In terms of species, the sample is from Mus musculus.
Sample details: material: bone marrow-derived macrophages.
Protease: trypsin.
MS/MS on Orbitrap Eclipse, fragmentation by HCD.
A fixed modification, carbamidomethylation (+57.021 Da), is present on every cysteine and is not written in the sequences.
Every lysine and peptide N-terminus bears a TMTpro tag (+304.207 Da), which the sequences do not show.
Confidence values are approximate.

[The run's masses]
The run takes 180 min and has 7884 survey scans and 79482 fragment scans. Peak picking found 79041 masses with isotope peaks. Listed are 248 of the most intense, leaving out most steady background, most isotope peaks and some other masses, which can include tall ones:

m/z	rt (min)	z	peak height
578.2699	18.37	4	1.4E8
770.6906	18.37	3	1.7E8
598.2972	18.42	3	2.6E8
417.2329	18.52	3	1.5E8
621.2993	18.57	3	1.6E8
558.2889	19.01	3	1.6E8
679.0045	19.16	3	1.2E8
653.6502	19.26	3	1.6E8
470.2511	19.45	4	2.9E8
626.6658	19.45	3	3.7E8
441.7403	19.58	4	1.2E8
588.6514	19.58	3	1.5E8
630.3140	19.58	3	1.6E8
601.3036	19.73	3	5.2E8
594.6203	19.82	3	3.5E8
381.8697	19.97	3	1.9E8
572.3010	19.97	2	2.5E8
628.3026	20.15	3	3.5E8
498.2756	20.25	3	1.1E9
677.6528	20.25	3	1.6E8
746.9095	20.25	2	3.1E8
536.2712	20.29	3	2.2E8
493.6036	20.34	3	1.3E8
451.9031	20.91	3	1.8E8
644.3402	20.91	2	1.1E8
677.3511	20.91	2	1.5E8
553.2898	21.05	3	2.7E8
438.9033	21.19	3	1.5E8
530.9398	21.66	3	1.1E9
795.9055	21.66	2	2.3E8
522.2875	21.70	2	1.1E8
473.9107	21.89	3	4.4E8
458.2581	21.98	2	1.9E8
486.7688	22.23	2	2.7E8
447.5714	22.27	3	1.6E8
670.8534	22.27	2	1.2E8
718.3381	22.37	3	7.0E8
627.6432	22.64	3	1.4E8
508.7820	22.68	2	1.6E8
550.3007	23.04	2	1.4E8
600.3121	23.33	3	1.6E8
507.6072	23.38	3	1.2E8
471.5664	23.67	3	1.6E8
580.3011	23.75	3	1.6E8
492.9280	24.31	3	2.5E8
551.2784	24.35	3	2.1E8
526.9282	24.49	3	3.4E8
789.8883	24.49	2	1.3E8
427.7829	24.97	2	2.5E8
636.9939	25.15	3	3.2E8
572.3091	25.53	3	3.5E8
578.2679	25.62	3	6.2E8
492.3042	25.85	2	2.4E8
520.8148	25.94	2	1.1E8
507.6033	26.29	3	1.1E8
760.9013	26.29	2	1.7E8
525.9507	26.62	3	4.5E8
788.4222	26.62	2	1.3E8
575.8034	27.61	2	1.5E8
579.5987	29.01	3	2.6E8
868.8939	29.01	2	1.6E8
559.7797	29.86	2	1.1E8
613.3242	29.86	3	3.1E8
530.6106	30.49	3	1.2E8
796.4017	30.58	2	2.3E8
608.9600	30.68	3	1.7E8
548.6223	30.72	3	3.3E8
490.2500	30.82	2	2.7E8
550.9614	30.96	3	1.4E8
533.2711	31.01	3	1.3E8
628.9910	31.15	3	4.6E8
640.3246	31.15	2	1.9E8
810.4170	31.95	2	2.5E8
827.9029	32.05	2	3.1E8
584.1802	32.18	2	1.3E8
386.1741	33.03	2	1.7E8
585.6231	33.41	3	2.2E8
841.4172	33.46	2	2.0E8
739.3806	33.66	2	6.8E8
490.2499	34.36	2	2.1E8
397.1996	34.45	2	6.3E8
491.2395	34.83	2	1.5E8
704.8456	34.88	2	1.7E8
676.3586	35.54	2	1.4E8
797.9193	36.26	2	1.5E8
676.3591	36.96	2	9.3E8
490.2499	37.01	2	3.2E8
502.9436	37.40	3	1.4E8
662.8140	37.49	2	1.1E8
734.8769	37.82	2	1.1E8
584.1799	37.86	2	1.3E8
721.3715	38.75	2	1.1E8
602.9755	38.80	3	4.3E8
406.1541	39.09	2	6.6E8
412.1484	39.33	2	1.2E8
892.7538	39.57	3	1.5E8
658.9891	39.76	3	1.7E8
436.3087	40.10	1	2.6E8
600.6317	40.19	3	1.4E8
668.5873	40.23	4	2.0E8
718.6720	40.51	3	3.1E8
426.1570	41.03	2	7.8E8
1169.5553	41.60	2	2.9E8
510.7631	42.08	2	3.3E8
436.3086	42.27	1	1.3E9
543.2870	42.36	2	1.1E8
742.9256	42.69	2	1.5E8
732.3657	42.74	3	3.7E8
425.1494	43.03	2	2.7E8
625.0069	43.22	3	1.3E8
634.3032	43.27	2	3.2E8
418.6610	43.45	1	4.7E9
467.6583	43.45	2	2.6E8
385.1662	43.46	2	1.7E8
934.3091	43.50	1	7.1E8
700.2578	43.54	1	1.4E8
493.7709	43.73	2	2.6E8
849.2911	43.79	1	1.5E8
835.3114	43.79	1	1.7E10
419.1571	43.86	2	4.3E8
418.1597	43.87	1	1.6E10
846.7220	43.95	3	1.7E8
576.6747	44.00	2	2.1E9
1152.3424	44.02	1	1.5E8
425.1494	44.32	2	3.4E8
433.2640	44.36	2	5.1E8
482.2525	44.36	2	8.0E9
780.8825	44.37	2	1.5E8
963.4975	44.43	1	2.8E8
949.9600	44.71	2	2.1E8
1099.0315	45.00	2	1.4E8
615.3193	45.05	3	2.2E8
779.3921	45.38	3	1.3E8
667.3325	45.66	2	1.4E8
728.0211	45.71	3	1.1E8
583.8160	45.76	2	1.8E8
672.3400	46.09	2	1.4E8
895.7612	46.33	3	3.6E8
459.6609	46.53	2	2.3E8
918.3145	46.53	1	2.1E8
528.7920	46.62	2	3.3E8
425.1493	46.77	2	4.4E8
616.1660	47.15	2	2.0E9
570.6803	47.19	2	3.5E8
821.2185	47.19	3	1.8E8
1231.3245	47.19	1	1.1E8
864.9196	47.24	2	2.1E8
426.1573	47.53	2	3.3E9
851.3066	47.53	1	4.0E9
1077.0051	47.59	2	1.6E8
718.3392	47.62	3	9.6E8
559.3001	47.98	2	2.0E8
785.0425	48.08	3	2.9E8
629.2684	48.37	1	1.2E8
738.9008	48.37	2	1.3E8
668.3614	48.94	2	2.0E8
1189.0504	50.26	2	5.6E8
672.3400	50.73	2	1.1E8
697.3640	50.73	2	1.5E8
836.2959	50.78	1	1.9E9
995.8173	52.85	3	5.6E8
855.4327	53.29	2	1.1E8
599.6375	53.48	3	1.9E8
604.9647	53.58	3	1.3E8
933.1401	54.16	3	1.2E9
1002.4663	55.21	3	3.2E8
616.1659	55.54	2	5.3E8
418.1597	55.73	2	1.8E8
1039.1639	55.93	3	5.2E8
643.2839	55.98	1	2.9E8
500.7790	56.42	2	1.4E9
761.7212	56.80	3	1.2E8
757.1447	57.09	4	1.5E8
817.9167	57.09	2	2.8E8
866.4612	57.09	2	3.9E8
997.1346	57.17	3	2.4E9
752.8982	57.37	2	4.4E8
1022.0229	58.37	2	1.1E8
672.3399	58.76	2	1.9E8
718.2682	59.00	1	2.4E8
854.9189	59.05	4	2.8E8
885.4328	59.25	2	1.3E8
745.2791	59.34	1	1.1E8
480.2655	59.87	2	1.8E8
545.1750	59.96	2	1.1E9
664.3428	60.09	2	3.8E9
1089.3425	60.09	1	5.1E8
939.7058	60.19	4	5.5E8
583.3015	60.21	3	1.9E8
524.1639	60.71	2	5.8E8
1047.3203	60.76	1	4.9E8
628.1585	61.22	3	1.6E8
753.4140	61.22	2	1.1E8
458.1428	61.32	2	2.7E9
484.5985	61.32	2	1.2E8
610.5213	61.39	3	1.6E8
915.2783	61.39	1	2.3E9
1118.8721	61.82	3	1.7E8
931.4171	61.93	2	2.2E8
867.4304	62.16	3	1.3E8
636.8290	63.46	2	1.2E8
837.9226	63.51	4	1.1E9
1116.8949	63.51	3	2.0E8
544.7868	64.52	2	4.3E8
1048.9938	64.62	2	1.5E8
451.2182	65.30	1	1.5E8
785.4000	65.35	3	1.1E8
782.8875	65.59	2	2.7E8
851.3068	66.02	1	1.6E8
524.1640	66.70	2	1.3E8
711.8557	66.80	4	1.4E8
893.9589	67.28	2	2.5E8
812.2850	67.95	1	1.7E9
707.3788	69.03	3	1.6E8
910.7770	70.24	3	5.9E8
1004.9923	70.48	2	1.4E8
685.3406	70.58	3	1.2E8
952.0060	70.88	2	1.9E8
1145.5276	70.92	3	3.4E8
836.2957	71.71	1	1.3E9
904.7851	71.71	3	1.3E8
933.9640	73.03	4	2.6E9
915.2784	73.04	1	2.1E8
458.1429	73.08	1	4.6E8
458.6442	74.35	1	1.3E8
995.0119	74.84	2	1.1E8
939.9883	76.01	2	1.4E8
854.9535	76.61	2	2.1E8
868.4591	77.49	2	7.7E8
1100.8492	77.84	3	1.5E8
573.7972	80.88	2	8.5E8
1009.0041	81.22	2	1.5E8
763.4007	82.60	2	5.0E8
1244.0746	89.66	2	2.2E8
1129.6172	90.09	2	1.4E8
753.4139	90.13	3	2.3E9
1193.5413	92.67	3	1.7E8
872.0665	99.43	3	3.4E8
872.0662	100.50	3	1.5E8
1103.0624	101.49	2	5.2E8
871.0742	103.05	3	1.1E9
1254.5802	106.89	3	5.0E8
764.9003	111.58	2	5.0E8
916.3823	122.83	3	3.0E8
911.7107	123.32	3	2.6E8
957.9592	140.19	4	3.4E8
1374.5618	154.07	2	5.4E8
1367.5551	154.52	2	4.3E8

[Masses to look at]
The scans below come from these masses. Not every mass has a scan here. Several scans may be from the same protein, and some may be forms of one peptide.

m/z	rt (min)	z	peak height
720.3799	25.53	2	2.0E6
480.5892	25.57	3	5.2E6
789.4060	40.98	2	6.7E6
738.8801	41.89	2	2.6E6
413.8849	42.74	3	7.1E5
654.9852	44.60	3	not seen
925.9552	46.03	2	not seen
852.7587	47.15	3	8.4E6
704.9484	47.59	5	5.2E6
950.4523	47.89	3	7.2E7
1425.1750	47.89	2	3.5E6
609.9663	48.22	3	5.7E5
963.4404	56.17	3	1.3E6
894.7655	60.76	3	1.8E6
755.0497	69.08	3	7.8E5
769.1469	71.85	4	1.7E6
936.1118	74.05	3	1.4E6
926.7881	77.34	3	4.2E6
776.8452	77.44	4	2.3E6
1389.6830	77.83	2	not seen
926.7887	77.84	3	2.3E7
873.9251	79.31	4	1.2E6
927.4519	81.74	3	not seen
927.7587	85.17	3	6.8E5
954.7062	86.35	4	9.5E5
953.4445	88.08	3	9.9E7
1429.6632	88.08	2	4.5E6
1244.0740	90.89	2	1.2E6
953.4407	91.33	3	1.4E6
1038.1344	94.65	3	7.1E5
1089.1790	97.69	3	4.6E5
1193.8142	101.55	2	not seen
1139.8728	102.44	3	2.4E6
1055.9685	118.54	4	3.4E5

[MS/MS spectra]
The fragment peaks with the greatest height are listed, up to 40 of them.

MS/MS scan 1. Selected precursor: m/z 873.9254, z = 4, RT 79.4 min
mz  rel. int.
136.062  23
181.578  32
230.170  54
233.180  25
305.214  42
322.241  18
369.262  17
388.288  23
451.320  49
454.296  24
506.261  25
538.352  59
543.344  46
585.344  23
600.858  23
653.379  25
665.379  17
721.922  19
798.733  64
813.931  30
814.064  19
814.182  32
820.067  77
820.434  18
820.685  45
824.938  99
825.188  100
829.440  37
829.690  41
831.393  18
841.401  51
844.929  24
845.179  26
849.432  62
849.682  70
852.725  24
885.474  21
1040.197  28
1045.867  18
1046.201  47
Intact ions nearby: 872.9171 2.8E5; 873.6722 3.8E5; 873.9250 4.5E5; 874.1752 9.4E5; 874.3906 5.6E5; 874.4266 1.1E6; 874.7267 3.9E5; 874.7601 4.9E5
Fragment annotation: 451.320 [y1 +K]; 538.352 [y2 +S]; 653.379 [y3 +D]; 543.344 [y4 2+ +K]; 600.858 [y5 2+ +D]; 665.379 [y6 2+ +E]; 721.922 [y7 2+ +L]; 369.262 [b1 2+ +K]; 885.474 [y10-H3PO4 2+]; 454.296 [b3-H3PO4 2+]; 585.344 [b5-H3PO4 2+]; 849.432 [parent-H3PO4 4+]; 305.214 [tag ion]; 849.682 [parent-H3PO4 4+ iso1]
Possible peptides:
1) KTS[+79.9663]FDENDS[+79.9663]EELEDKDSK (80%)
2) KT[+79.9663]SFDENDS[+79.9663]EELEDKDSK (15%)
Localization is not certain.
From: Eukaryotic translation initiation factor 5B (Eif5b, Q05D44)

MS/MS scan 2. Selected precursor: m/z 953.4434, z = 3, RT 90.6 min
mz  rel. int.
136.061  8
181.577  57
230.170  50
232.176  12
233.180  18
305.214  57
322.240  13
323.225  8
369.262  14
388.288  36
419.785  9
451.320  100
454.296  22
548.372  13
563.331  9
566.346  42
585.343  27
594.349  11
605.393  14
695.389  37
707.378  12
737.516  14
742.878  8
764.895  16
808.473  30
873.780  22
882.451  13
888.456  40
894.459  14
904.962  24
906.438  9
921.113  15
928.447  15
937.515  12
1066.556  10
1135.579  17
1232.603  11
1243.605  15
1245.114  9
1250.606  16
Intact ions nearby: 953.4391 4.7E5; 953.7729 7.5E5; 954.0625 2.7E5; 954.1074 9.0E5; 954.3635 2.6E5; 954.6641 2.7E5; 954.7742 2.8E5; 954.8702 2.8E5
Fragment annotation: 451.320 [y1 +K]; 566.346 [y2 +D]; 695.389 [y3 +E]; 808.473 [y4 +L]; 937.515 [y5 +E]; 1066.556 [y6 +E]; 737.516 [b1 +K]; 369.262 [b1 2+]; 419.785 [b2 2+ +T]; 1135.579 [y7-H3PO4]; 1250.606 [y8-H3PO4]; 454.296 [b3-H3PO4 2+]; 585.343 [b5-H3PO4 2+]; 305.214 [tag ion]
Possible peptides:
1) KTS[+79.9663]FDENDS[+79.9663]EELEDK (95%)
From: Eukaryotic translation initiation factor 5B (Eif5b, Q05D44)

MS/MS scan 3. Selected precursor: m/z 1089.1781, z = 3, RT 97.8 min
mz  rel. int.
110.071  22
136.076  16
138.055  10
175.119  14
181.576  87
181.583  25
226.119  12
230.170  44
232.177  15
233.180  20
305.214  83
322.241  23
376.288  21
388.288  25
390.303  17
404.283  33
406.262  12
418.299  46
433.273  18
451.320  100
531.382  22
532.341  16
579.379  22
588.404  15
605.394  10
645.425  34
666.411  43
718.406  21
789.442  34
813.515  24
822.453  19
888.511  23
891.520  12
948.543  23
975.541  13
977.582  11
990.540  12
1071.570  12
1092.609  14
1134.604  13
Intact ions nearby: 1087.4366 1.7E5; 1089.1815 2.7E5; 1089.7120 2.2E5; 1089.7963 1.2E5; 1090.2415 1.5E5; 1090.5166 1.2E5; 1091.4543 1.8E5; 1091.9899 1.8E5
Fragment annotation: 451.320 [y1 +K]; 579.379 [y2 +Q]; 666.411 [y3 +S]; 891.520 [y5 +PQ]; 948.543 [y6 +G]; 1134.604 [y8 +GE]; 418.299 [b1 +I]; 531.382 [b2 +L]; 588.404 [b3 +G]; 645.425 [b4 +G]; 813.515 [b6 +PA]; 390.303 [a1]; 226.119 [int. GPA]; 136.076 [immonium Y]; 305.214 [tag ion]
Possible peptides:
1) ILGGPAY[+79.9663]DQQEDGASDEGEGPQSQK picked at isotope +1 (60%)
2) ILGGPAYDQQEDGAS[+79.9663]DEGEGPQSQK picked at isotope +1 (25%)
Localization is not certain.
From: Sorting nexin-25 (Snx25, Q3ZT31)

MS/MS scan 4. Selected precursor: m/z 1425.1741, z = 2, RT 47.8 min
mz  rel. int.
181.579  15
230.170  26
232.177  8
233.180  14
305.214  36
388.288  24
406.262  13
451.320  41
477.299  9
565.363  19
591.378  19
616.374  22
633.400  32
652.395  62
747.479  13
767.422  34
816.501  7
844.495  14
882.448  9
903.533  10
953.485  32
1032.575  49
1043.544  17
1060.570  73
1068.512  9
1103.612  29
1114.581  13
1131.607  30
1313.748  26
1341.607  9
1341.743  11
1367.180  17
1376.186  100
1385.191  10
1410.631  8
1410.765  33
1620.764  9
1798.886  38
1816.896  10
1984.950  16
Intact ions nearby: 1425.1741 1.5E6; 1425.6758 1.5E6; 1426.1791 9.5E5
Fragment annotation: 451.320 [y1 +K]; 565.363 [y2 +N]; 652.395 [y3 +S]; 767.422 [y4 +D]; 882.448 [y5 +D]; 953.485 [y6 +A]; 1068.512 [y7 +D]; 1341.607 [y10 +GSE]; 406.262 [b1 +T]; 477.299 [b2 +A]; 633.400 [b3 +R]; 844.495 [b5 +PN]; 1060.570 [b7 +SE]; 1131.607 [b8 +A]; 1341.743 [b10 +PL]; 1410.631 [y11-H3PO4]; 1620.764 [y13-H3PO4]; 616.374 [b3-NH3]; 1043.544 [b7-NH3]; 1114.581 [b8-NH3]; 1410.765 [b11-H3PO4]; 1798.886 [b15-H3PO4]; 1984.950 [b17-H3PO4]; 816.501 [a5]; 1032.575 [a7]; 1103.612 [a8]; 1313.748 [a10]; 1376.186 [parent-H3PO4 2+]; 305.214 [tag ion]
Possible peptides:
1) TARPNSEAPLS[+79.9663]GSEDADDSNK (98%)
From: Eukaryotic translation initiation factor 5B (Eif5b, Q05D44)

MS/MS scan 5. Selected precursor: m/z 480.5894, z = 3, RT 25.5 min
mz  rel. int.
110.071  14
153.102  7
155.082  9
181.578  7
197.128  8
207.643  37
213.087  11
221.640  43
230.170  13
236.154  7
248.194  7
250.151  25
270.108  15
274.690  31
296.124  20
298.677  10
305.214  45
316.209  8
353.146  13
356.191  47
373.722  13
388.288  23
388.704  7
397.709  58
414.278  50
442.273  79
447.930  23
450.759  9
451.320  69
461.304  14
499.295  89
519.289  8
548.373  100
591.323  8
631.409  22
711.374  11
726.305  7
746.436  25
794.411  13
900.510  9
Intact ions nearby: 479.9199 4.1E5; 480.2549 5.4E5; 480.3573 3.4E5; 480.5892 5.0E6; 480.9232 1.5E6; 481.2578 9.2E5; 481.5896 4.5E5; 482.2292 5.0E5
Fragment annotation: 451.320 [y1 +K]; 548.373 [y2 +P]; 274.690 [y2 2+]; 442.273 [b1 +H]; 221.640 [b1 2+]; 499.295 [b2 +G]; 250.151 [b2 2+]; 298.677 [b3 2+ +P]; 711.374 [b4 +D]; 356.191 [b4 2+]; 631.409 [y3-H3PO4]; 316.209 [y3-H3PO4 2+]; 746.436 [y4-H3PO4]; 373.722 [y4-H3PO4 2+]; 900.510 [y6-H3PO4]; 450.759 [y6-H3PO4 2+]; 794.411 [b5-H3PO4]; 397.709 [b5-H3PO4 2+]; 414.278 [a1]; 447.930 [parent-H3PO4 3+]; 155.082 [int. GP]; 213.087 [int. PD]; 270.108 [int. GPD]; 110.071 [immonium H]; 305.214 [tag ion]
Possible peptides:
1) HGPDT[+79.9663]PK (99%)
From: Hamartin (Tsc1, Q9EP53)

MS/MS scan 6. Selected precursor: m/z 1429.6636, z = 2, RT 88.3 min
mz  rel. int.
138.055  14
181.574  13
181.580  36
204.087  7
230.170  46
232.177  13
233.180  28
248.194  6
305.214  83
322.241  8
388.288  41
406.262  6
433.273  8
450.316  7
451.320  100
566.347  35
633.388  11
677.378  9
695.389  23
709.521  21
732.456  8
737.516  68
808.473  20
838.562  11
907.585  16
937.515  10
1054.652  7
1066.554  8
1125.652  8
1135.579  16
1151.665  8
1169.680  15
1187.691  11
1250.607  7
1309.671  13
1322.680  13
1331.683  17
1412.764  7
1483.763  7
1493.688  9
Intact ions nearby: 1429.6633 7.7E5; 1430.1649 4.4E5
The same neutral mass as scan 2, in a different charge state, but 2 min earlier. Shared peaks include scan 2's b1, y1, y2, y3, y4, y5 and y6.
Fragment annotation: 451.320 [y1 +K]; 566.347 [y2 +D]; 695.389 [y3 +E]; 808.473 [y4 +L]; 937.515 [y5 +E]; 1066.554 [y6 +E]; 737.516 [b1 +K]; 838.562 [b2 +T]; 677.378 [y3-H2O]; 1135.579 [y7-H3PO4]; 907.585 [b3-H3PO4]; 1054.652 [b4-H3PO4]; 1169.680 [b5-H3PO4]; 1412.764 [b7-H3PO4]; 709.521 [a1]; 305.214 [tag ion]
Possible peptides:
1) KTS[+79.9663]FDENDS[+79.9663]EELEDK (98%)
From: Eukaryotic translation initiation factor 5B (Eif5b, Q05D44)

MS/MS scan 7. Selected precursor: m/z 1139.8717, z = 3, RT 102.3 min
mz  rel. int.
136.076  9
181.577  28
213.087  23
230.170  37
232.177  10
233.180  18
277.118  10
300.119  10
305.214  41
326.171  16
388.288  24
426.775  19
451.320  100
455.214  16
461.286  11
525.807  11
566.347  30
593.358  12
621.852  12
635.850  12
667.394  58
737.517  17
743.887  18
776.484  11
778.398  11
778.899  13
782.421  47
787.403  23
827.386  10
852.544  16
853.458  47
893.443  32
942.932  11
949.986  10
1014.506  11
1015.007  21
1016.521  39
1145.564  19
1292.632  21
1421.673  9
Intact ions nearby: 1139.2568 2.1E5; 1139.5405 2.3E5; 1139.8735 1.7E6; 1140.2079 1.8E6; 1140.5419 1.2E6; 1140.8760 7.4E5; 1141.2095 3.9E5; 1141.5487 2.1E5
Fragment annotation: 451.320 [y1 +K]; 566.347 [y2 +D]; 667.394 [y3 +T]; 782.421 [y4 +D]; 853.458 [y5 +A]; 1016.521 [y6 +Y]; 1145.564 [y7 +E]; 1292.632 [y8 +F]; 1421.673 [y9 +E]; 737.517 [b1 +K]; 852.544 [b2 +D]; 426.775 [b2 2+]; 461.286 [b3-H3PO4 2+]; 525.807 [b4-H3PO4 2+]; 635.850 [b6-H3PO4 2+]; 743.887 [b8-H3PO4 2+]; 787.403 [b9-H3PO4 2+]; 827.386 [b9-H2O 2+]; 893.443 [b11-H3PO4 2+]; 949.986 [b12-H3PO4 2+]; 1014.506 [b13-H3PO4 2+]; 213.087 [int. PD]; 277.118 [int. EF]; 300.119 [int. SPD]; 326.171 [int. PDL]; 455.214 [int. PDLE]; 136.076 [immonium Y]; 305.214 [tag ion]; 1015.007 [b13-H3PO4 2+ iso1]
Possible peptides:
1) KDS[+79.9663]EGYSESPDLEFEYADTDK (99%)
From: Striatin-interacting protein 1 (Strip1, Q8C079)

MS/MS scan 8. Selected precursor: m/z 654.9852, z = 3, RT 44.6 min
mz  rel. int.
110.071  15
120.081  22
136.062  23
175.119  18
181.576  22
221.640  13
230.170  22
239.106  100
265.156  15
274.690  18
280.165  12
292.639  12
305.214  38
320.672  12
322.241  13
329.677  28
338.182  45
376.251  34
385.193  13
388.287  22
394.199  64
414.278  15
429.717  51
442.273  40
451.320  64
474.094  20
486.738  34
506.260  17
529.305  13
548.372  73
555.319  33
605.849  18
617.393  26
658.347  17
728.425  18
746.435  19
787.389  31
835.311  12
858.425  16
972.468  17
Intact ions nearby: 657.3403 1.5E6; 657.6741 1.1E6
Fragment annotation: 451.320 [y1 +K]; 548.372 [y2 +P]; 274.690 [y2 2+]; 442.273 [b1 +H]; 221.640 [b1 2+]; 529.305 [b2 +S]; 265.156 [b2 2+]; 658.347 [b3 +E]; 329.677 [b3 2+]; 787.389 [b4 +E]; 394.199 [b4 2+]; 858.425 [b5 +A]; 429.717 [b5 2+]; 972.468 [b6 +N]; 486.738 [b6 2+]; 617.393 [y3-H3PO4]; 746.435 [y4-H3PO4]; 320.672 [b3-H2O 2+]; 385.193 [b4-H2O 2+]; 414.278 [a1]; 110.071 [immonium H]; 120.081 [immonium F]; 305.214 [tag ion]
Possible peptides:
1) HSEEANFES[+79.9663]PK (99%)
From: DNA-directed RNA polymerase I subunit RPA43 (Polr1f, Q78WZ7)

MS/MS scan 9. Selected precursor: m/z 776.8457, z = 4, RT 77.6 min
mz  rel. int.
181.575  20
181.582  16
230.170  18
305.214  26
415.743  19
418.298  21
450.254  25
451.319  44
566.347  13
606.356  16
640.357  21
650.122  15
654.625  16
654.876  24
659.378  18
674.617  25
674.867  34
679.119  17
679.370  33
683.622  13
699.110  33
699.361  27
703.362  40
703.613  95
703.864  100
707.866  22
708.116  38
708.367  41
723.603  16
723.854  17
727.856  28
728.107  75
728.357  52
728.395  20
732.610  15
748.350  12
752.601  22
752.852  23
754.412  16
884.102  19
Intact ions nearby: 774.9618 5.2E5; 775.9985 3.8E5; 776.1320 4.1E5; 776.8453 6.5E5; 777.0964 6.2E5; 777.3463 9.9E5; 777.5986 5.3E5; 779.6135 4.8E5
Fragment annotation: 451.319 [y1 +K]; 606.356 [y7 2+]; 654.876 [y8-H2O 2+]; 415.743 [b5-H3PO4 2+]; 305.214 [tag ion]
Possible peptides:
1) SRVNS[+79.9663]S[+79.9663]GES[+79.9663]GGESDEFLQSRK (10%)
2) SRVNS[+79.9663]SGES[+79.9663]GGES[+79.9663]DEFLQSRK (10%)
3) SRVNS[+79.9663]S[+79.9663]GESGGES[+79.9663]DEFLQSRK (5%)
4) S[+79.9663]RVNSSGES[+79.9663]GGES[+79.9663]DEFLQSRK (5%)
5) something unlisted (70%)
Localization is not certain.
From: Eukaryotic translation initiation factor 5B (Eif5b, Q05D44), if the peptide is right

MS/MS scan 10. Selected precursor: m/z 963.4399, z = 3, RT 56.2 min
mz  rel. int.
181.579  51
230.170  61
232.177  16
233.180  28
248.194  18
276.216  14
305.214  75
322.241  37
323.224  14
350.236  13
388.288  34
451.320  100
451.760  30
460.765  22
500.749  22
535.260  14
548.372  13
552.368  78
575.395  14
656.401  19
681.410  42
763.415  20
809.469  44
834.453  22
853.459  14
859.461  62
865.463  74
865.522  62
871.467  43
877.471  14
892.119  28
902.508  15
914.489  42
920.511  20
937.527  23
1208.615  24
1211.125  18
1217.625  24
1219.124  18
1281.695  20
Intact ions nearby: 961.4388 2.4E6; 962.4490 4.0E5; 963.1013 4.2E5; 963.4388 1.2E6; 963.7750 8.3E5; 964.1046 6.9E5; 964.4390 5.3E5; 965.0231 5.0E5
Fragment annotation: 451.320 [y1 +K]; 552.368 [y2 +T]; 681.410 [y3 +E]; 809.469 [y4 +Q]; 937.527 [y5 +Q]; 1281.695 [y9]; 500.749 [b5 2+]; 902.508 [b5-H3PO4]; 451.760 [b5-H3PO4 2+]; 535.260 [b6-H3PO4 2+]; 305.214 [tag ion]
Possible peptides:
1) RRS[+79.9663]TDS[+79.9663]SSS[+79.9663]VSGSLQQETK (20%)
2) RRS[+79.9663]TDS[+79.9663]SS[+79.9663]SVSGSLQQETK (20%)
3) RRS[+79.9663]TDS[+79.9663]S[+79.9663]SSVSGSLQQETK (15%)
4) RRST[+79.9663]DS[+79.9663]SSS[+79.9663]VSGSLQQETK (5%)
5) something unlisted (40%)
Localization is not certain.
From: Caspase activity and apoptosis inhibitor 1 (Caap1, Q8VDY9), if the peptide is right

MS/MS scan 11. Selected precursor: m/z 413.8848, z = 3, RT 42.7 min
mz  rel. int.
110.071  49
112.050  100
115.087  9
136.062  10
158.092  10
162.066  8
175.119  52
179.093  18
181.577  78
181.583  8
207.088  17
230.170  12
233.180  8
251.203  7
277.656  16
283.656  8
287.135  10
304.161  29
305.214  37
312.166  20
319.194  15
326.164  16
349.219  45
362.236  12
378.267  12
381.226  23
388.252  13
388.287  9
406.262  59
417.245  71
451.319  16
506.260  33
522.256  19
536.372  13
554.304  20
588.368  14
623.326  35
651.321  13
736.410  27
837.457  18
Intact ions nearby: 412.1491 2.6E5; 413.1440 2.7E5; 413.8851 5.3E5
Fragment annotation: none
Possible peptides: none found

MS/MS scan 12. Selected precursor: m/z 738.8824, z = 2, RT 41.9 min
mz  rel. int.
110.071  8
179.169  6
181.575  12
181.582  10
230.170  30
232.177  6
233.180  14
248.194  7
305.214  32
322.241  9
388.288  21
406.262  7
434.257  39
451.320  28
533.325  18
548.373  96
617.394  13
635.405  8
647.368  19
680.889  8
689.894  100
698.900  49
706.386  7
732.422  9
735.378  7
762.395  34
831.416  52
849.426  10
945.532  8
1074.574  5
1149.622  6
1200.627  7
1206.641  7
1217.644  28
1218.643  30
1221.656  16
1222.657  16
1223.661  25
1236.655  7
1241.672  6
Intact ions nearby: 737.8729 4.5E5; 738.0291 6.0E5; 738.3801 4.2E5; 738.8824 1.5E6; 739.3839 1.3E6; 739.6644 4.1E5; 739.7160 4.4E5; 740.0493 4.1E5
Fragment annotation: 451.320 [y1 +K]; 548.373 [y2 +P]; 434.257 [b1 +E]; 533.325 [b2 +V]; 647.368 [b3 +N]; 762.395 [b4 +D]; 617.394 [y3-H3PO4]; 732.422 [y4-H3PO4]; 945.532 [y6-H3PO4]; 831.416 [b5-H3PO4]; 406.262 [a1]; 689.894 [parent-H3PO4 2+]; 305.214 [tag ion]
Possible peptides:
1) EVNDS[+79.9663]PK (99%)
From: Zinc finger protein 532 (Znf532, Q6NXK2)

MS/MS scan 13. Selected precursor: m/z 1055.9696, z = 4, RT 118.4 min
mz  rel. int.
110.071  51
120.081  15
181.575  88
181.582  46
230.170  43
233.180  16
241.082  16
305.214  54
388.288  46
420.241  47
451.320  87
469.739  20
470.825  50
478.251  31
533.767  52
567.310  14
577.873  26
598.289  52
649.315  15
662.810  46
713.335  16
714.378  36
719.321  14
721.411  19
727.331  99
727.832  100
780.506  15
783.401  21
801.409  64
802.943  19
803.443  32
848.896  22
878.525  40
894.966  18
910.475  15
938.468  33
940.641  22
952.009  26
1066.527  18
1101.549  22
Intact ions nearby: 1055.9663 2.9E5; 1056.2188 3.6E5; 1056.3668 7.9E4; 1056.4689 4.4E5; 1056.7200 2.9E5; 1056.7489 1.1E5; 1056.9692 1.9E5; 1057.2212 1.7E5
Fragment annotation: 451.320 [y1 +K]; 940.641 [y3 +GK]; 470.825 [y3 2+]; 577.873 [y5 2+ +VD]; 721.411 [y8 2+ +GDD]; 802.943 [y9 2+ +Y]; 420.241 [b1 +D]; 567.310 [b2 +F]; 714.378 [b3 +F]; 801.409 [b4 +S]; 938.468 [b5 +H]; 469.739 [b5 2+]; 1066.527 [b6 +Q]; 533.767 [b6 2+]; 598.289 [b7 2+ +E]; 662.810 [b8 2+ +E]; 727.331 [b9 2+ +E]; 894.966 [y11-H3PO4 2+]; 783.401 [b4-H2O]; 910.475 [a5]; 110.071 [immonium H]; 120.081 [immonium F]; 305.214 [tag ion]; 727.832 [b9 2+ iso1]; 803.443 [y9 2+ iso1]
Possible peptides:
1) DFFSHQEEEIEEDS[+79.9663]DLS[+79.9663]DYGDDVDGKK (98%)
From: Sorting nexin-25 (Snx25, Q3ZT31)

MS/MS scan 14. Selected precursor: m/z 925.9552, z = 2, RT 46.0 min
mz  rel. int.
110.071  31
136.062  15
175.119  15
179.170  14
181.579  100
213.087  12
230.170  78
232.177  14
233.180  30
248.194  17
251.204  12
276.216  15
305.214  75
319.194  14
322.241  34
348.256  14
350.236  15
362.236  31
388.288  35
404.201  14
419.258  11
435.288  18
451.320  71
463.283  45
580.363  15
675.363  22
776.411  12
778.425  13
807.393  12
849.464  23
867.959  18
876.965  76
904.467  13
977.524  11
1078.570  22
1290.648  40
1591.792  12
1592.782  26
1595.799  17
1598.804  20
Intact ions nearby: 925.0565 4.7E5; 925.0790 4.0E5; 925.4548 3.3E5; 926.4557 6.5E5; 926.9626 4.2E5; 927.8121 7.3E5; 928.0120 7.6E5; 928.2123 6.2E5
Fragment annotation: 451.320 [y1 +K]; 580.363 [y2 +E]; 362.236 [b1 +G]; 463.283 [b2 +T]; 675.363 [b4 +PD]; 776.411 [b5 +T]; 904.467 [b7 +GA]; 778.425 [y4-H3PO4]; 849.464 [y5-H3PO4]; 977.524 [y7-H3PO4]; 1078.570 [y8-H3PO4]; 1290.648 [y10-H3PO4]; 435.288 [a2]; 876.965 [parent-H3PO4 2+]; 305.214 [tag ion]
Possible peptides:
1) GTPDTGAAS[+79.9663]EEK (99%)
From: Eukaryotic translation initiation factor 5B (Eif5b, Q05D44)

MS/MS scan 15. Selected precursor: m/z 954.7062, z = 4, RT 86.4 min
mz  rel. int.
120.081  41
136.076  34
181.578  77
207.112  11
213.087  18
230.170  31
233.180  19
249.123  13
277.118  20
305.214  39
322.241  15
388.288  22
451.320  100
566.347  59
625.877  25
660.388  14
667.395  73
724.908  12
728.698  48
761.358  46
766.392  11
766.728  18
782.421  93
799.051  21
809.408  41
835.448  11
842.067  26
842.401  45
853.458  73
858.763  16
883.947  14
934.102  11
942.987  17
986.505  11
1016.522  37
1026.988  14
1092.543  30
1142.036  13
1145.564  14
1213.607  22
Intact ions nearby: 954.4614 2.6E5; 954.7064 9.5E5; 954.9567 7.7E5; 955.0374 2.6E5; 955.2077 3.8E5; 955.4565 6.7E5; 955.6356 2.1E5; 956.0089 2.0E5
Relative to scan 7, the neutral mass is about 398.20 Da heavier. Recurring here: scan 7's y1, y2, y3, y4, y5, y6 and y7. Moved by the same mass, divided by the ion's charge: scan 7's b2 2+ to 625.877 (b5 2+ here).
Fragment annotation: 451.320 [y1 +K]; 566.347 [y2 +D]; 667.395 [y3 +T]; 782.421 [y4 +D]; 853.458 [y5 +A]; 1016.522 [y6 +Y]; 1145.564 [y7 +E]; 625.877 [b5 2+]; 883.947 [b9 2+]; 761.358 [b14 3+]; 799.051 [b15 3+ +L]; 842.067 [b16 3+ +E]; 934.102 [b18 3+ +FE]; 835.448 [y5-H2O]; 660.388 [b6-H3PO4 2+]; 724.908 [b7-H3PO4 2+]; 942.987 [b11-H3PO4 2+]; 986.505 [b12-H3PO4 2+]; 1026.988 [b12-NH3 2+]; 1092.543 [b14-H3PO4 2+]; 1213.607 [b16-H3PO4 2+]; 213.087 [int. PD]; 249.123 [int. EF-CO]; 277.118 [int. EF]; 120.081 [immonium F]; 136.076 [immonium Y]; 305.214 [tag ion]; 842.401 [b16 3+ iso1]
Possible peptides:
1) NQRKDS[+79.9663]EGYSESPDLEFEYADTDK (98%)
From: Striatin-interacting protein 1 (Strip1, Q8C079)

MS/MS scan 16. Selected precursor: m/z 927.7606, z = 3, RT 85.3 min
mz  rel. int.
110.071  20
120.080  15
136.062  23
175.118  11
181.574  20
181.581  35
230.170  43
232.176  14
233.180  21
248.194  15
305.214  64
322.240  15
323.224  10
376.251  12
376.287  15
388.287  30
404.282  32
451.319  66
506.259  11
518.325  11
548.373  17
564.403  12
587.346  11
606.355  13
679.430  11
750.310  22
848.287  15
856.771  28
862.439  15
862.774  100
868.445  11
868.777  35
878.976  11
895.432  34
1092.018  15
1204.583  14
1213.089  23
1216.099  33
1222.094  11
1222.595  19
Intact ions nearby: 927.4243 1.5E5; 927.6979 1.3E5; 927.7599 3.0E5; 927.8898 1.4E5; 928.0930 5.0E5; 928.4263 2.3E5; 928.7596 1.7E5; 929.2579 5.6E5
Fragment annotation: 451.319 [y1 +K]; 606.355 [y7 2+]; 404.282 [b1 +V]; 518.325 [b2 +N]; 587.346 [b3-H3PO4]; 376.287 [a1]; 120.080 [immonium F]; 305.214 [tag ion]
Possible peptides:
1) VNS[+79.9663]SGES[+79.9663]GGESDEFLQSRK (25%)
2) VNS[+79.9663]S[+79.9663]GESGGESDEFLQSRK (20%)
3) VNS[+79.9663]SGESGGES[+79.9663]DEFLQSRK (15%)
4) VNS[+79.9663]SGESGGESDEFLQS[+79.9663]RK (5%)
5) something unlisted (35%)
Localization is not certain.
From: Eukaryotic translation initiation factor 5B (Eif5b, Q05D44), if the peptide is right

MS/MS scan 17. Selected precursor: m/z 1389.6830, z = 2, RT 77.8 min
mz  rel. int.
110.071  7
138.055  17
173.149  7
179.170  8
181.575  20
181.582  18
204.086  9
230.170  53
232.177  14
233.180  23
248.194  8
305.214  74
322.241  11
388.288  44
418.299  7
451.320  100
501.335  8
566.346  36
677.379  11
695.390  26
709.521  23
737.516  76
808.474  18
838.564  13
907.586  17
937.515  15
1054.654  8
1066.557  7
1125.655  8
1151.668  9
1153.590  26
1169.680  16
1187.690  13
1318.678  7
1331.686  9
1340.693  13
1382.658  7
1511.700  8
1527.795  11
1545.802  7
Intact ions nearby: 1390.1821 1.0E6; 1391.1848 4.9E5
Compared with scan 2, this peptide measures about 79.96 Da lighter. Recurring here: scan 2's b1, y1, y2, y3, y4, y5 and y6.
Fragment annotation: 451.320 [y1 +K]; 566.346 [y2 +D]; 695.390 [y3 +E]; 808.474 [y4 +L]; 937.515 [y5 +E]; 1066.557 [y6 +E]; 1153.590 [y7 +S]; 1382.658 [y9 +ND]; 1511.700 [y10 +E]; 737.516 [b1 +K]; 838.564 [b2 +T]; 677.379 [y3-H2O]; 907.586 [b3-H3PO4]; 1054.654 [b4-H3PO4]; 1169.680 [b5-H3PO4]; 1527.795 [b8-H3PO4]; 709.521 [a1]; 1340.693 [parent-H3PO4 2+]; 305.214 [tag ion]
Possible peptides:
1) KTS[+79.9663]FDENDSEELEDK (98%)
From: Eukaryotic translation initiation factor 5B (Eif5b, Q05D44)

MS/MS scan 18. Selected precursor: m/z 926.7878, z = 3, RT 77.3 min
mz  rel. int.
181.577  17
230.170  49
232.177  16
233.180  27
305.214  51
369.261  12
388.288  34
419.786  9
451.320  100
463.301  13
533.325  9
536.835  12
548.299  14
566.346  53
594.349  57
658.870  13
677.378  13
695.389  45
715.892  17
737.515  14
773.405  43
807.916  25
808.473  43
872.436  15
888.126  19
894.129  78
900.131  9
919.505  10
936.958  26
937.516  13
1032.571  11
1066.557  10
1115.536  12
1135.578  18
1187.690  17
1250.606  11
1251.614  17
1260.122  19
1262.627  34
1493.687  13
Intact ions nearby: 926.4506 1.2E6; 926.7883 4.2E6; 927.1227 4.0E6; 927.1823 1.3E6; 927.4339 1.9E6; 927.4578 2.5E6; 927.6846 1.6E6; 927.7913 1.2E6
The same neutral mass as scan 17, in a different charge state and at about the same time. A modification may sit on another residue here, which would move the fragments between the two sites. Recurring here: scan 17's b1, y1, y2, y3, y4, y5 and y6.
Fragment annotation: 451.320 [y1 +K]; 566.346 [y2 +D]; 695.389 [y3 +E]; 808.473 [y4 +L]; 937.516 [y5 +E]; 1066.557 [y6 +E]; 737.515 [b1 +K]; 369.261 [b1 2+]; 419.786 [b2 2+ +T]; 463.301 [b3 2+ +S]; 536.835 [b4 2+ +F]; 1187.690 [b5 +D]; 594.349 [b5 2+]; 658.870 [b6 2+ +E]; 715.892 [b7 2+ +N]; 773.405 [b8 2+ +D]; 677.378 [y3-H2O]; 919.505 [y5-H2O]; 1135.578 [y7-H3PO4]; 1250.606 [y8-H3PO4]; 1493.687 [y10-H3PO4]; 807.916 [b9-H3PO4 2+]; 872.436 [b10-H3PO4 2+]; 936.958 [b11-H3PO4 2+]; 1115.536 [b14-H3PO4 2+]; 894.129 [parent-H3PO4 3+]; 305.214 [tag ion]; 1251.614 [y8-H3PO4 iso1]
Possible peptides:
1) KTSFDENDS[+79.9663]EELEDK (99%)
From: Eukaryotic translation initiation factor 5B (Eif5b, Q05D44)

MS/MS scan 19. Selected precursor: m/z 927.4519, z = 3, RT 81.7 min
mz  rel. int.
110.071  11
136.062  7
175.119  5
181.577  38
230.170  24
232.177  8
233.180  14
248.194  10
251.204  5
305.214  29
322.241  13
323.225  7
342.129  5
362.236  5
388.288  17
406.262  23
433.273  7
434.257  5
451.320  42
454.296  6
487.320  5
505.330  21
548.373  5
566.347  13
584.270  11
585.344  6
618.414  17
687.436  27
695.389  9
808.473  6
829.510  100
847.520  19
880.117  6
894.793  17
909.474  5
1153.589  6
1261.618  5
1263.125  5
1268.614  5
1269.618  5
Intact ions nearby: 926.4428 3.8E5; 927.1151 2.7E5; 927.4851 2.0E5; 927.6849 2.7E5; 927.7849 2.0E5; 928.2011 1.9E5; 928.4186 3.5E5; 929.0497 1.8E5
Fragment annotation: 451.320 [y1 +K]; 566.347 [y2 +D]; 695.389 [y3 +E]; 808.473 [y4 +L]; 1153.589 [y7 +SEE]; 1268.614 [y8 +D]; 454.296 [b3-H3PO4 2+]; 585.344 [b5-H3PO4 2+]; 305.214 [tag ion]; 1269.618 [y8 iso1]
Possible peptides:
1) KT[+79.9663]SFDEN[+0.9840]DSEELEDK picked at isotope +1 (75%)
2) KTS[+79.9663]FDENDSEELEDK picked at isotope +2 (10%)
3) something unlisted (15%)
From: Eukaryotic translation initiation factor 5B (Eif5b, Q05D44)

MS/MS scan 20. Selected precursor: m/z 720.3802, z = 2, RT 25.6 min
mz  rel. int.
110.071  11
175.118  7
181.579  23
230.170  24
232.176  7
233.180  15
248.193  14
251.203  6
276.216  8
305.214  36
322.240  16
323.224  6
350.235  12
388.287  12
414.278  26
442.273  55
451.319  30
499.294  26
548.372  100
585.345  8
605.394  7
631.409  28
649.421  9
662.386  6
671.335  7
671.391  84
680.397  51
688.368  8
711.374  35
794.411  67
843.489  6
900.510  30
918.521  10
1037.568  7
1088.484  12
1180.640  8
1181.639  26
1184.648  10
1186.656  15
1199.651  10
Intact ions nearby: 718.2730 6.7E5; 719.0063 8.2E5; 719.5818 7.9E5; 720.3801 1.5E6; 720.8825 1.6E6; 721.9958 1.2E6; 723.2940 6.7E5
The same neutral mass as scan 5, at another charge and at about the same time. Shared peaks include that scan's b1, b2, b4, y1 and y2.
Fragment annotation: 451.319 [y1 +K]; 548.372 [y2 +P]; 442.273 [b1 +H]; 499.294 [b2 +G]; 711.374 [b4 +PD]; 631.409 [y3-H3PO4]; 843.489 [y5-H3PO4]; 900.510 [y6-H3PO4]; 794.411 [b5-H3PO4]; 414.278 [a1]; 671.391 [parent-H3PO4 2+]; 110.071 [immonium H]; 305.214 [tag ion]
Possible peptides:
1) HGPDT[+79.9663]PK (99%)
From: Hamartin (Tsc1, Q9EP53)

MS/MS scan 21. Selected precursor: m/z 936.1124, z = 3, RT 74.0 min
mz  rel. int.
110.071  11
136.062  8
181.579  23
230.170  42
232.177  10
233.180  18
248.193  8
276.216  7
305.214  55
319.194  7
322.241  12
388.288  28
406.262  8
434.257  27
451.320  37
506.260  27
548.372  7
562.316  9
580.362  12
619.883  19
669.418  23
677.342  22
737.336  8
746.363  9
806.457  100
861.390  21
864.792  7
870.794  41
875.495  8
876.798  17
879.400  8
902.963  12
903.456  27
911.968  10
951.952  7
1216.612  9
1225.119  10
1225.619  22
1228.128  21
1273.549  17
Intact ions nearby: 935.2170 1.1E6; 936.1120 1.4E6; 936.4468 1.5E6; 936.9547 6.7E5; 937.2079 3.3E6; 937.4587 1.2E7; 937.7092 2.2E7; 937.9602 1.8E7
Fragment annotation: 451.320 [y1 +K]; 580.362 [y2 +E]; 806.457 [y4 +PE]; 619.883 [y5 2+ +K]; 669.418 [y6 2+ +V]; 434.257 [b1 +E]; 562.316 [b2 +Q]; 677.342 [b3 +D]; 875.495 [y10-H3PO4 2+]; 746.363 [b4-H3PO4]; 861.390 [b5-H3PO4]; 951.952 [b11-H3PO4 2+]; 406.262 [a1]; 903.456 [parent-H3PO4 3+]; 305.214 [tag ion]
Possible peptides:
1) EQDS[+79.9663]DVS[+79.9663]EDVKPEEK (99%)
From: SWI/SNF complex subunit SMARCC1 (Smarcc1, P97496)

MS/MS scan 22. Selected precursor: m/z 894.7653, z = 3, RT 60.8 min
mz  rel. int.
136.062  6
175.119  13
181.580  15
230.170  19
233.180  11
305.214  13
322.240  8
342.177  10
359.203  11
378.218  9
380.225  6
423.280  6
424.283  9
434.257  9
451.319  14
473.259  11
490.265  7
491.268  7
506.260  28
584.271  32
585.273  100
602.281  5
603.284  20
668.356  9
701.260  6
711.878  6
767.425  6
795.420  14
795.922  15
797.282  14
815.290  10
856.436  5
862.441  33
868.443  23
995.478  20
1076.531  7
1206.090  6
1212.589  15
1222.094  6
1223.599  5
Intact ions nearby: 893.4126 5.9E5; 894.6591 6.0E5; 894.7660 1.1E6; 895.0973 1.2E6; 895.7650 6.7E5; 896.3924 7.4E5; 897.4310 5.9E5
Fragment annotation: 175.119 [y1 +R]; 359.203 [y3 +PS]; 995.478 [y9]; 434.257 [b1 +E]; 668.356 [b3 +AY]; 767.425 [b4 +V]; 342.177 [y3-NH3]; 795.420 [b12-H3PO4 2+]; 305.214 [tag ion]; 795.922 [b12-H3PO4 2+ iso1]
Possible peptides:
1) EAYVNANQARVS[+79.9663]PSTSYTPSR (90%)
From: Mini-chromosome maintenance complex-binding protein (Mcmbp, Q8R3C0)

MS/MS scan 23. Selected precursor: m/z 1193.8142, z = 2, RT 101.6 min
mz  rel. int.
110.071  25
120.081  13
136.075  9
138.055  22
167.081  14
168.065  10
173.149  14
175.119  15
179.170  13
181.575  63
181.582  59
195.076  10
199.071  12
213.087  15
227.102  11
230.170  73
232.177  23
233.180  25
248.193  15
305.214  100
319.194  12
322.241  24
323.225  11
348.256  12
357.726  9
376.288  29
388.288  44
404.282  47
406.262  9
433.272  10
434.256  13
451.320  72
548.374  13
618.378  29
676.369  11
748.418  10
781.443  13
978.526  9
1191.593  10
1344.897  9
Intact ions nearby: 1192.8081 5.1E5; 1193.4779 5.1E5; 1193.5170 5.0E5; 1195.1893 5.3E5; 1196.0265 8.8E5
Fragment annotation: none
Possible peptides: unidentified

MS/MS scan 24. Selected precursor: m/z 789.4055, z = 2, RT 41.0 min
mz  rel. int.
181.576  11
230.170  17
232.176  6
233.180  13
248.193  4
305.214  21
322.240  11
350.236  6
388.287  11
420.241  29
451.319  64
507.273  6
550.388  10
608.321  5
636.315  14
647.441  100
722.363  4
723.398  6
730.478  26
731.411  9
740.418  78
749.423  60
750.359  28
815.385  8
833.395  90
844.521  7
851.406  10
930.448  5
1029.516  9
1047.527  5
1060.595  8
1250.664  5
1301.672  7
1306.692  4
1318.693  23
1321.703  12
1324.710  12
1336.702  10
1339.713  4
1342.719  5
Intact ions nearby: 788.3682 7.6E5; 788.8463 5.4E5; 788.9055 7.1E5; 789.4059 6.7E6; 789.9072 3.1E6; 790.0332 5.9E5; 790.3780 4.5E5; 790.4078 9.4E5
Fragment annotation: 451.319 [y1 +K]; 550.388 [y2 +V]; 647.441 [y3 +P]; 420.241 [b1 +D]; 507.273 [b2 +S]; 636.315 [b3 +E]; 750.359 [b4 +N]; 730.478 [y4-H3PO4]; 844.521 [y5-H3PO4]; 1060.595 [y7-H3PO4]; 833.395 [b5-H3PO4]; 930.448 [b6-H3PO4]; 1029.516 [b7-H3PO4]; 608.321 [a3]; 722.363 [a4]; 740.418 [parent-H3PO4 2+]; 305.214 [tag ion]
Possible peptides:
1) DSENT[+79.9663]PVK (99%)
From: SWI/SNF complex subunit SMARCC1 (Smarcc1, P97496)

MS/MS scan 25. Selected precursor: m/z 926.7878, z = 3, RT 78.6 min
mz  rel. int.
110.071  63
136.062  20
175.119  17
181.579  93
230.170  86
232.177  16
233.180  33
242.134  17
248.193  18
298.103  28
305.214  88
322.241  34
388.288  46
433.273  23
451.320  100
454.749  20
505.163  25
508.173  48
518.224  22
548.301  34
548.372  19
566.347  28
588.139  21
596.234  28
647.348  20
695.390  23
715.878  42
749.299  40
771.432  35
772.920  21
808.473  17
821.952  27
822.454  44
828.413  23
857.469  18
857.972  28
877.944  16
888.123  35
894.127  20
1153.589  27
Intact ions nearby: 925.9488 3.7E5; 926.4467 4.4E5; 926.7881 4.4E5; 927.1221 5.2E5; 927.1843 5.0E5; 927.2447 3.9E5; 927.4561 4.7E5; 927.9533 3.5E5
Same precursor as scan 18. A modification may sit on another residue here, which would move the fragments between the two sites. Recurring here: that scan's y1, y2, y3 and y4.
Fragment annotation: 451.320 [y1 +K]; 566.347 [y2 +D]; 695.390 [y3 +E]; 808.473 [y4 +L]; 1153.589 [y7 +SEE]; 894.127 [parent-H3PO4 3+]; 305.214 [tag ion]
Possible peptides:
1) KTS[+79.9663]FDENDSEELEDK (65%)
2) KT[+79.9663]SFDENDSEELEDK (20%)
3) something unlisted (15%)
Localization is not certain.
From: Eukaryotic translation initiation factor 5B (Eif5b, Q05D44)

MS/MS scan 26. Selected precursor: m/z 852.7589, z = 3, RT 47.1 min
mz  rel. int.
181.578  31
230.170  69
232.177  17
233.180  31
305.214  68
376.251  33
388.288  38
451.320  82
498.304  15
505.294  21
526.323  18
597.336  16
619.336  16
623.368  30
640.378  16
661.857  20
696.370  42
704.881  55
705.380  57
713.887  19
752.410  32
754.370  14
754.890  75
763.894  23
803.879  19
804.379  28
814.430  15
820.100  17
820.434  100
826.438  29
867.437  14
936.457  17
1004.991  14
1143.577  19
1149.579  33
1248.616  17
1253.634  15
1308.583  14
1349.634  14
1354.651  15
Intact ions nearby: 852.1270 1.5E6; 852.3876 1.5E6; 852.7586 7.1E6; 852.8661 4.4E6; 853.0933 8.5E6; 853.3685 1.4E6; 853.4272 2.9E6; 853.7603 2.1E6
Fragment annotation: 451.320 [y1 +K]; 623.368 [y3 +GD]; 752.410 [y4 +E]; 867.437 [y5 +D]; 376.251 [b1 +A]; 505.294 [b2 +E]; 619.336 [b3 +N]; 526.323 [b4 2+ +K]; 640.378 [b6 2+ +VE]; 936.457 [y6-H3PO4]; 1308.583 [y9-H3PO4]; 820.100 [parent-H3PO4 3+]; 305.214 [tag ion]
Possible peptides:
1) AENKVENES[+79.9663]DEGDK (99%)
From: SWI/SNF complex subunit SMARCC1 (Smarcc1, P97496)

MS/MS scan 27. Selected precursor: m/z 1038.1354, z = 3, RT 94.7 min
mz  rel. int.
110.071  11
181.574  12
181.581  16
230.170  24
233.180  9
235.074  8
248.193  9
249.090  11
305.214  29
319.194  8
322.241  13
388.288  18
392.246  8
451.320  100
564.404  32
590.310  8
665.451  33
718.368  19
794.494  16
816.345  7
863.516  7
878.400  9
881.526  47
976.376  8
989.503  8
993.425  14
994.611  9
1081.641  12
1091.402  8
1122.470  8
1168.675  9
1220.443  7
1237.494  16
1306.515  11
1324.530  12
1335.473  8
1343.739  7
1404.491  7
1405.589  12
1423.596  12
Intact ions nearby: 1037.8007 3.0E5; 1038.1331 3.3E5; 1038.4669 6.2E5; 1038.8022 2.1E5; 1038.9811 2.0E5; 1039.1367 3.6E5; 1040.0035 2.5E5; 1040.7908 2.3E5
Fragment annotation: 451.320 [y1 +K]; 564.404 [y2 +L]; 665.451 [y3 +T]; 794.494 [y4 +E]; 881.526 [y5 +S]; 994.611 [y6 +L]; 1081.641 [y7 +S]; 1168.675 [y8 +S]; 392.246 [b1 +S]; 816.345 [b4 +ES[+79.9663]Q]; 976.376 [b5 +C]; 1091.402 [b6 +D]; 1220.443 [b7 +E]; 1335.473 [b8 +D]; 863.516 [y5-H2O]; 590.310 [b3-H3PO4]; 718.368 [b4-H3PO4]; 878.400 [b5-H3PO4]; 993.425 [b6-H3PO4]; 1122.470 [b7-H3PO4]; 1237.494 [b8-H3PO4]; 1324.530 [b9-H3PO4]; 1404.491 [b9-H2O]; 1423.596 [b10-H3PO4]; 235.074 [int. M[+15.9949]S]; 249.090 [int. TM[+15.9949]]; 305.214 [tag ion]
Possible peptides:
1) SES[+79.9663]QCDEDSVTM[+15.9949]SSSSLSETLK picked at isotope +1 (98%)
From: Hamartin (Tsc1, Q9EP53)

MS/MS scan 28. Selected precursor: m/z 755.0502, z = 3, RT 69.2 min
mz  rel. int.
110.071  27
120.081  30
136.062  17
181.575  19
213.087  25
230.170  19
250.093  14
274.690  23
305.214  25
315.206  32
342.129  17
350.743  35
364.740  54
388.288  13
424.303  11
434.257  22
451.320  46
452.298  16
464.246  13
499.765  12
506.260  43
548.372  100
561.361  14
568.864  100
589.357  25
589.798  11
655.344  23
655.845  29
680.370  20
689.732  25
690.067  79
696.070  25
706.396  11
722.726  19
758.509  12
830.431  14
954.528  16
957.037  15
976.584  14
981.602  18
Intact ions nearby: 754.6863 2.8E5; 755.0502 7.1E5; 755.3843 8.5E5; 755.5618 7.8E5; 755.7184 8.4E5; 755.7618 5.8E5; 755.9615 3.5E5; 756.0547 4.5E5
Fragment annotation: 451.320 [y1 +K]; 548.372 [y2 +P]; 274.690 [y2 2+]; 758.509 [y4 +PL]; 434.257 [b1 +E]; 305.214 [tag ion]
Possible peptides:
1) EPVANS[+79.9663]REAS[+79.9663]PLPK (90%)
From: Zinc finger protein 532 (Znf532, Q6NXK2)

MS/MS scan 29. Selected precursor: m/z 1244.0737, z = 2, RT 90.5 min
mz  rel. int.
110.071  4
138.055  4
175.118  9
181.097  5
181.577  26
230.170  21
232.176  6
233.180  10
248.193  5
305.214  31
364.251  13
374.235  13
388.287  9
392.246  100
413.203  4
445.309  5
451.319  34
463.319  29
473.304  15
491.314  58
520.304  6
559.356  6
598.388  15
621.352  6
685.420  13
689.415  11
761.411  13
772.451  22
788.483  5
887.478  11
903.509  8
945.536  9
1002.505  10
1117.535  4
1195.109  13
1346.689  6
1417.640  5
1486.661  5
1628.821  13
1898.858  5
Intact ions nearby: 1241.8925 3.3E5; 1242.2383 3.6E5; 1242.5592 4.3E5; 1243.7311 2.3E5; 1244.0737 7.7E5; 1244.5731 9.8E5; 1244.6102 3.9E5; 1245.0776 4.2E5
Fragment annotation: 451.319 [y1 +K]; 598.388 [y2 +F]; 685.420 [y3 +S]; 772.451 [y4 +S]; 887.478 [y5 +D]; 1002.505 [y6 +D]; 1117.535 [y7 +D]; 1417.640 [y10 +GNE]; 392.246 [b1 +S]; 491.314 [b2 +V]; 689.415 [b4 +PT]; 788.483 [b5 +V]; 903.509 [b6 +D]; 1486.661 [y11-H3PO4]; 1898.858 [y15-H3PO4]; 473.304 [b2-H2O]; 364.251 [a1]; 463.319 [a2]; 413.203 [int. PTVD]; 305.214 [tag ion]
Possible peptides:
1) SVPTVDS[+79.9663]GNEDDDSSFK (99%)
From: Eukaryotic translation initiation factor 5B (Eif5b, Q05D44)

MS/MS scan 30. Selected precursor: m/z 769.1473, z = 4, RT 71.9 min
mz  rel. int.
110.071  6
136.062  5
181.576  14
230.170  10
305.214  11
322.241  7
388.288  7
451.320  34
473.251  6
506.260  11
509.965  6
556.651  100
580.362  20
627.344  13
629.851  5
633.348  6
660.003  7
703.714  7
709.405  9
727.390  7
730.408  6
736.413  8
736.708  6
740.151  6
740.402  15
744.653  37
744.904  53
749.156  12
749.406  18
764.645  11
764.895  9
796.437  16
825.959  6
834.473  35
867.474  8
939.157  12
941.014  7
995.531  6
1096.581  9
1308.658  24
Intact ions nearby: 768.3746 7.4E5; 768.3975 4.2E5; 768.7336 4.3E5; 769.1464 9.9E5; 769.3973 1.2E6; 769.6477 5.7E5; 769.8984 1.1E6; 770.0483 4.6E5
Fragment annotation: 451.320 [y1 +K]; 580.362 [y2 +E]; 709.405 [y3 +E]; 796.437 [y4 +S]; 867.474 [y5 +A]; 995.531 [y7 +GA]; 1096.581 [y8 +T]; 1308.658 [y10 +PD]; 473.251 [b5 2+]; 629.851 [b8 2+ +VLT]; 509.965 [b10 3+ +LR]; 660.003 [b14 3+]; 834.473 [b12-H3PO4 2+]; 744.653 [parent-H3PO4 4+]; 764.645 [parent-H2O 4+]; 764.895 [parent-NH3 4+]; 305.214 [tag ion]; 744.904 [parent-H3PO4 4+ iso1]
Possible peptides:
1) RPEEEVLTLRGT[+79.9663]PDTGAASEEK (98%)
From: Eukaryotic translation initiation factor 5B (Eif5b, Q05D44)

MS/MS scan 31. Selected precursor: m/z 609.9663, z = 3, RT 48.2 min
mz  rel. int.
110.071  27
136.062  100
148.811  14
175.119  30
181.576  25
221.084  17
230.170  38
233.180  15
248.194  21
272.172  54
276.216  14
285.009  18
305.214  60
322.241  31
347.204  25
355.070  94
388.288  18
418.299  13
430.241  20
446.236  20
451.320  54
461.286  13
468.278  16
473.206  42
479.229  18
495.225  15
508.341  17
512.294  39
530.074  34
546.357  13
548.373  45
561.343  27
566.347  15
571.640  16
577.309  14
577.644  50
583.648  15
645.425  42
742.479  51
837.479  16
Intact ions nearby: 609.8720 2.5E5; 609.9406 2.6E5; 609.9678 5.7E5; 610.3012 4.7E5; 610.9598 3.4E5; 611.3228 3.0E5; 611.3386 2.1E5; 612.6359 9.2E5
Fragment annotation: none
Possible peptides: unidentified

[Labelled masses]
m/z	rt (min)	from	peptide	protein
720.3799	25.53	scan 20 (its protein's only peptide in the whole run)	HGPDT[+79.9663]PK	Tsc1 (rests on one peptide)
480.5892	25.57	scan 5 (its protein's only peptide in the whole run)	HGPDT[+79.9663]PK	Tsc1 (rests on one peptide)
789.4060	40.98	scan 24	DSENT[+79.9663]PVK	Smarcc1
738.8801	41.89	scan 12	EVNDS[+79.9663]PK	Znf532
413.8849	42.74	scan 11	unlabelled	-
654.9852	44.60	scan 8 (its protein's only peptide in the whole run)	HSEEANFES[+79.9663]PK	Polr1f (rests on one peptide)
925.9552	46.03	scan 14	GTPDTGAAS[+79.9663]EEK	Eif5b
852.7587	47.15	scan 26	AENKVENES[+79.9663]DEGDK	Smarcc1
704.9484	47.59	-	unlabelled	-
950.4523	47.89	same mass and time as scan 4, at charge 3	TARPNSEAPLS[+79.9663]GSEDADDSNK	Eif5b
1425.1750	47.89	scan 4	TARPNSEAPLS[+79.9663]GSEDADDSNK	Eif5b
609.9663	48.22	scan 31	unlabelled	-
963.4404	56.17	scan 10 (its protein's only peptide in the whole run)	RRS[+79.9663]TDS[+79.9663]SSS[+79.9663]VSGSLQQETK (only a guess)	Caap1, if the peptide is right (rests on one peptide)
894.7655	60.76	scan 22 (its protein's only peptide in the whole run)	EAYVNANQARVS[+79.9663]PSTSYTPSR	Mcmbp (rests on one peptide)
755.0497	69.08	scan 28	EPVANS[+79.9663]REAS[+79.9663]PLPK	Znf532
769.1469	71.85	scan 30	RPEEEVLTLRGT[+79.9663]PDTGAASEEK	Eif5b
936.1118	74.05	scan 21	EQDS[+79.9663]DVS[+79.9663]EDVKPEEK	Smarcc1
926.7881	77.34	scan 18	KTSFDENDS[+79.9663]EELEDK	Eif5b
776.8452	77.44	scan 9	SRVNS[+79.9663]S[+79.9663]GES[+79.9663]GGESDEFLQSRK (only a guess)	Eif5b, if the peptide is right
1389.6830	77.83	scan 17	KTS[+79.9663]FDENDSEELEDK	Eif5b
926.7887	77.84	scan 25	KTS[+79.9663]FDENDSEELEDK (site uncertain)	Eif5b
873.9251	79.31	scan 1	KTS[+79.9663]FDENDS[+79.9663]EELEDKDSK (site uncertain)	Eif5b
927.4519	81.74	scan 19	KT[+79.9663]SFDEN[+0.9840]DSEELEDK picked at isotope +1 (modification uncertain)	Eif5b
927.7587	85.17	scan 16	VNS[+79.9663]SGES[+79.9663]GGESDEFLQSRK (only a guess)	Eif5b, if the peptide is right
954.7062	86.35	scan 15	NQRKDS[+79.9663]EGYSESPDLEFEYADTDK	Strip1
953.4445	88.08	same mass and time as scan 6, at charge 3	KTS[+79.9663]FDENDS[+79.9663]EELEDK	Eif5b
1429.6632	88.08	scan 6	KTS[+79.9663]FDENDS[+79.9663]EELEDK	Eif5b
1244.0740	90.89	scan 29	SVPTVDS[+79.9663]GNEDDDSSFK	Eif5b
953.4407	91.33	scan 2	KTS[+79.9663]FDENDS[+79.9663]EELEDK	Eif5b
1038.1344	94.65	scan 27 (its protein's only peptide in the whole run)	SES[+79.9663]QCDEDSVTM[+15.9949]SSSSLSETLK picked at isotope +1	Tsc1 (rests on one peptide)
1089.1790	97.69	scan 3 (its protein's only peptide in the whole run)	ILGGPAY[+79.9663]DQQEDGASDEGEGPQSQK picked at isotope +1 (site uncertain)	Snx25 (rests on one peptide)
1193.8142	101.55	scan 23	unlabelled	-
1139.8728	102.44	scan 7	KDS[+79.9663]EGYSESPDLEFEYADTDK	Strip1
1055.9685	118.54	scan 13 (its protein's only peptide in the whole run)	DFFSHQEEEIEEDS[+79.9663]DLS[+79.9663]DYGDDVDGKK	Snx25 (rests on one peptide)

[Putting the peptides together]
- Scans 1, 2, 4, 6, 14, 17, 18, 19, 25, 29 and 30: 6 peptides of Eukaryotic translation initiation factor 5B (Eif5b, Q05D44). These scans cover residues 106-123, 127-147, 209-225 and 276-297 of its 1216 residues. Scans 9 and 16 may belong here too.
- Scans 3 and 13: 2 peptides of Sorting nexin-25 (Snx25, Q3ZT31). These scans cover residues 260-284 and 652-678 of its 840 residues.
- Scans 5, 20 and 27: 2 peptides of Hamartin (Tsc1, Q9EP53). These scans cover residues 540-546 and 1094-1115 of its 1161 residues.
- Scans 7 and 15: 2 peptides of Striatin-interacting protein 1 (Strip1, Q8C079). These scans cover residues 54-77 of its 837 residues.
- Scans 12 and 28: 2 peptides of Zinc finger protein 532 (Znf532, Q6NXK2). These scans cover residues 288-308 of its 1036 residues.
- Scans 21, 24 and 26: 3 peptides of SWI/SNF complex subunit SMARCC1 (Smarcc1, P97496). These scans cover residues 393-400, 792-805 and 818-832 of its 1104 residues.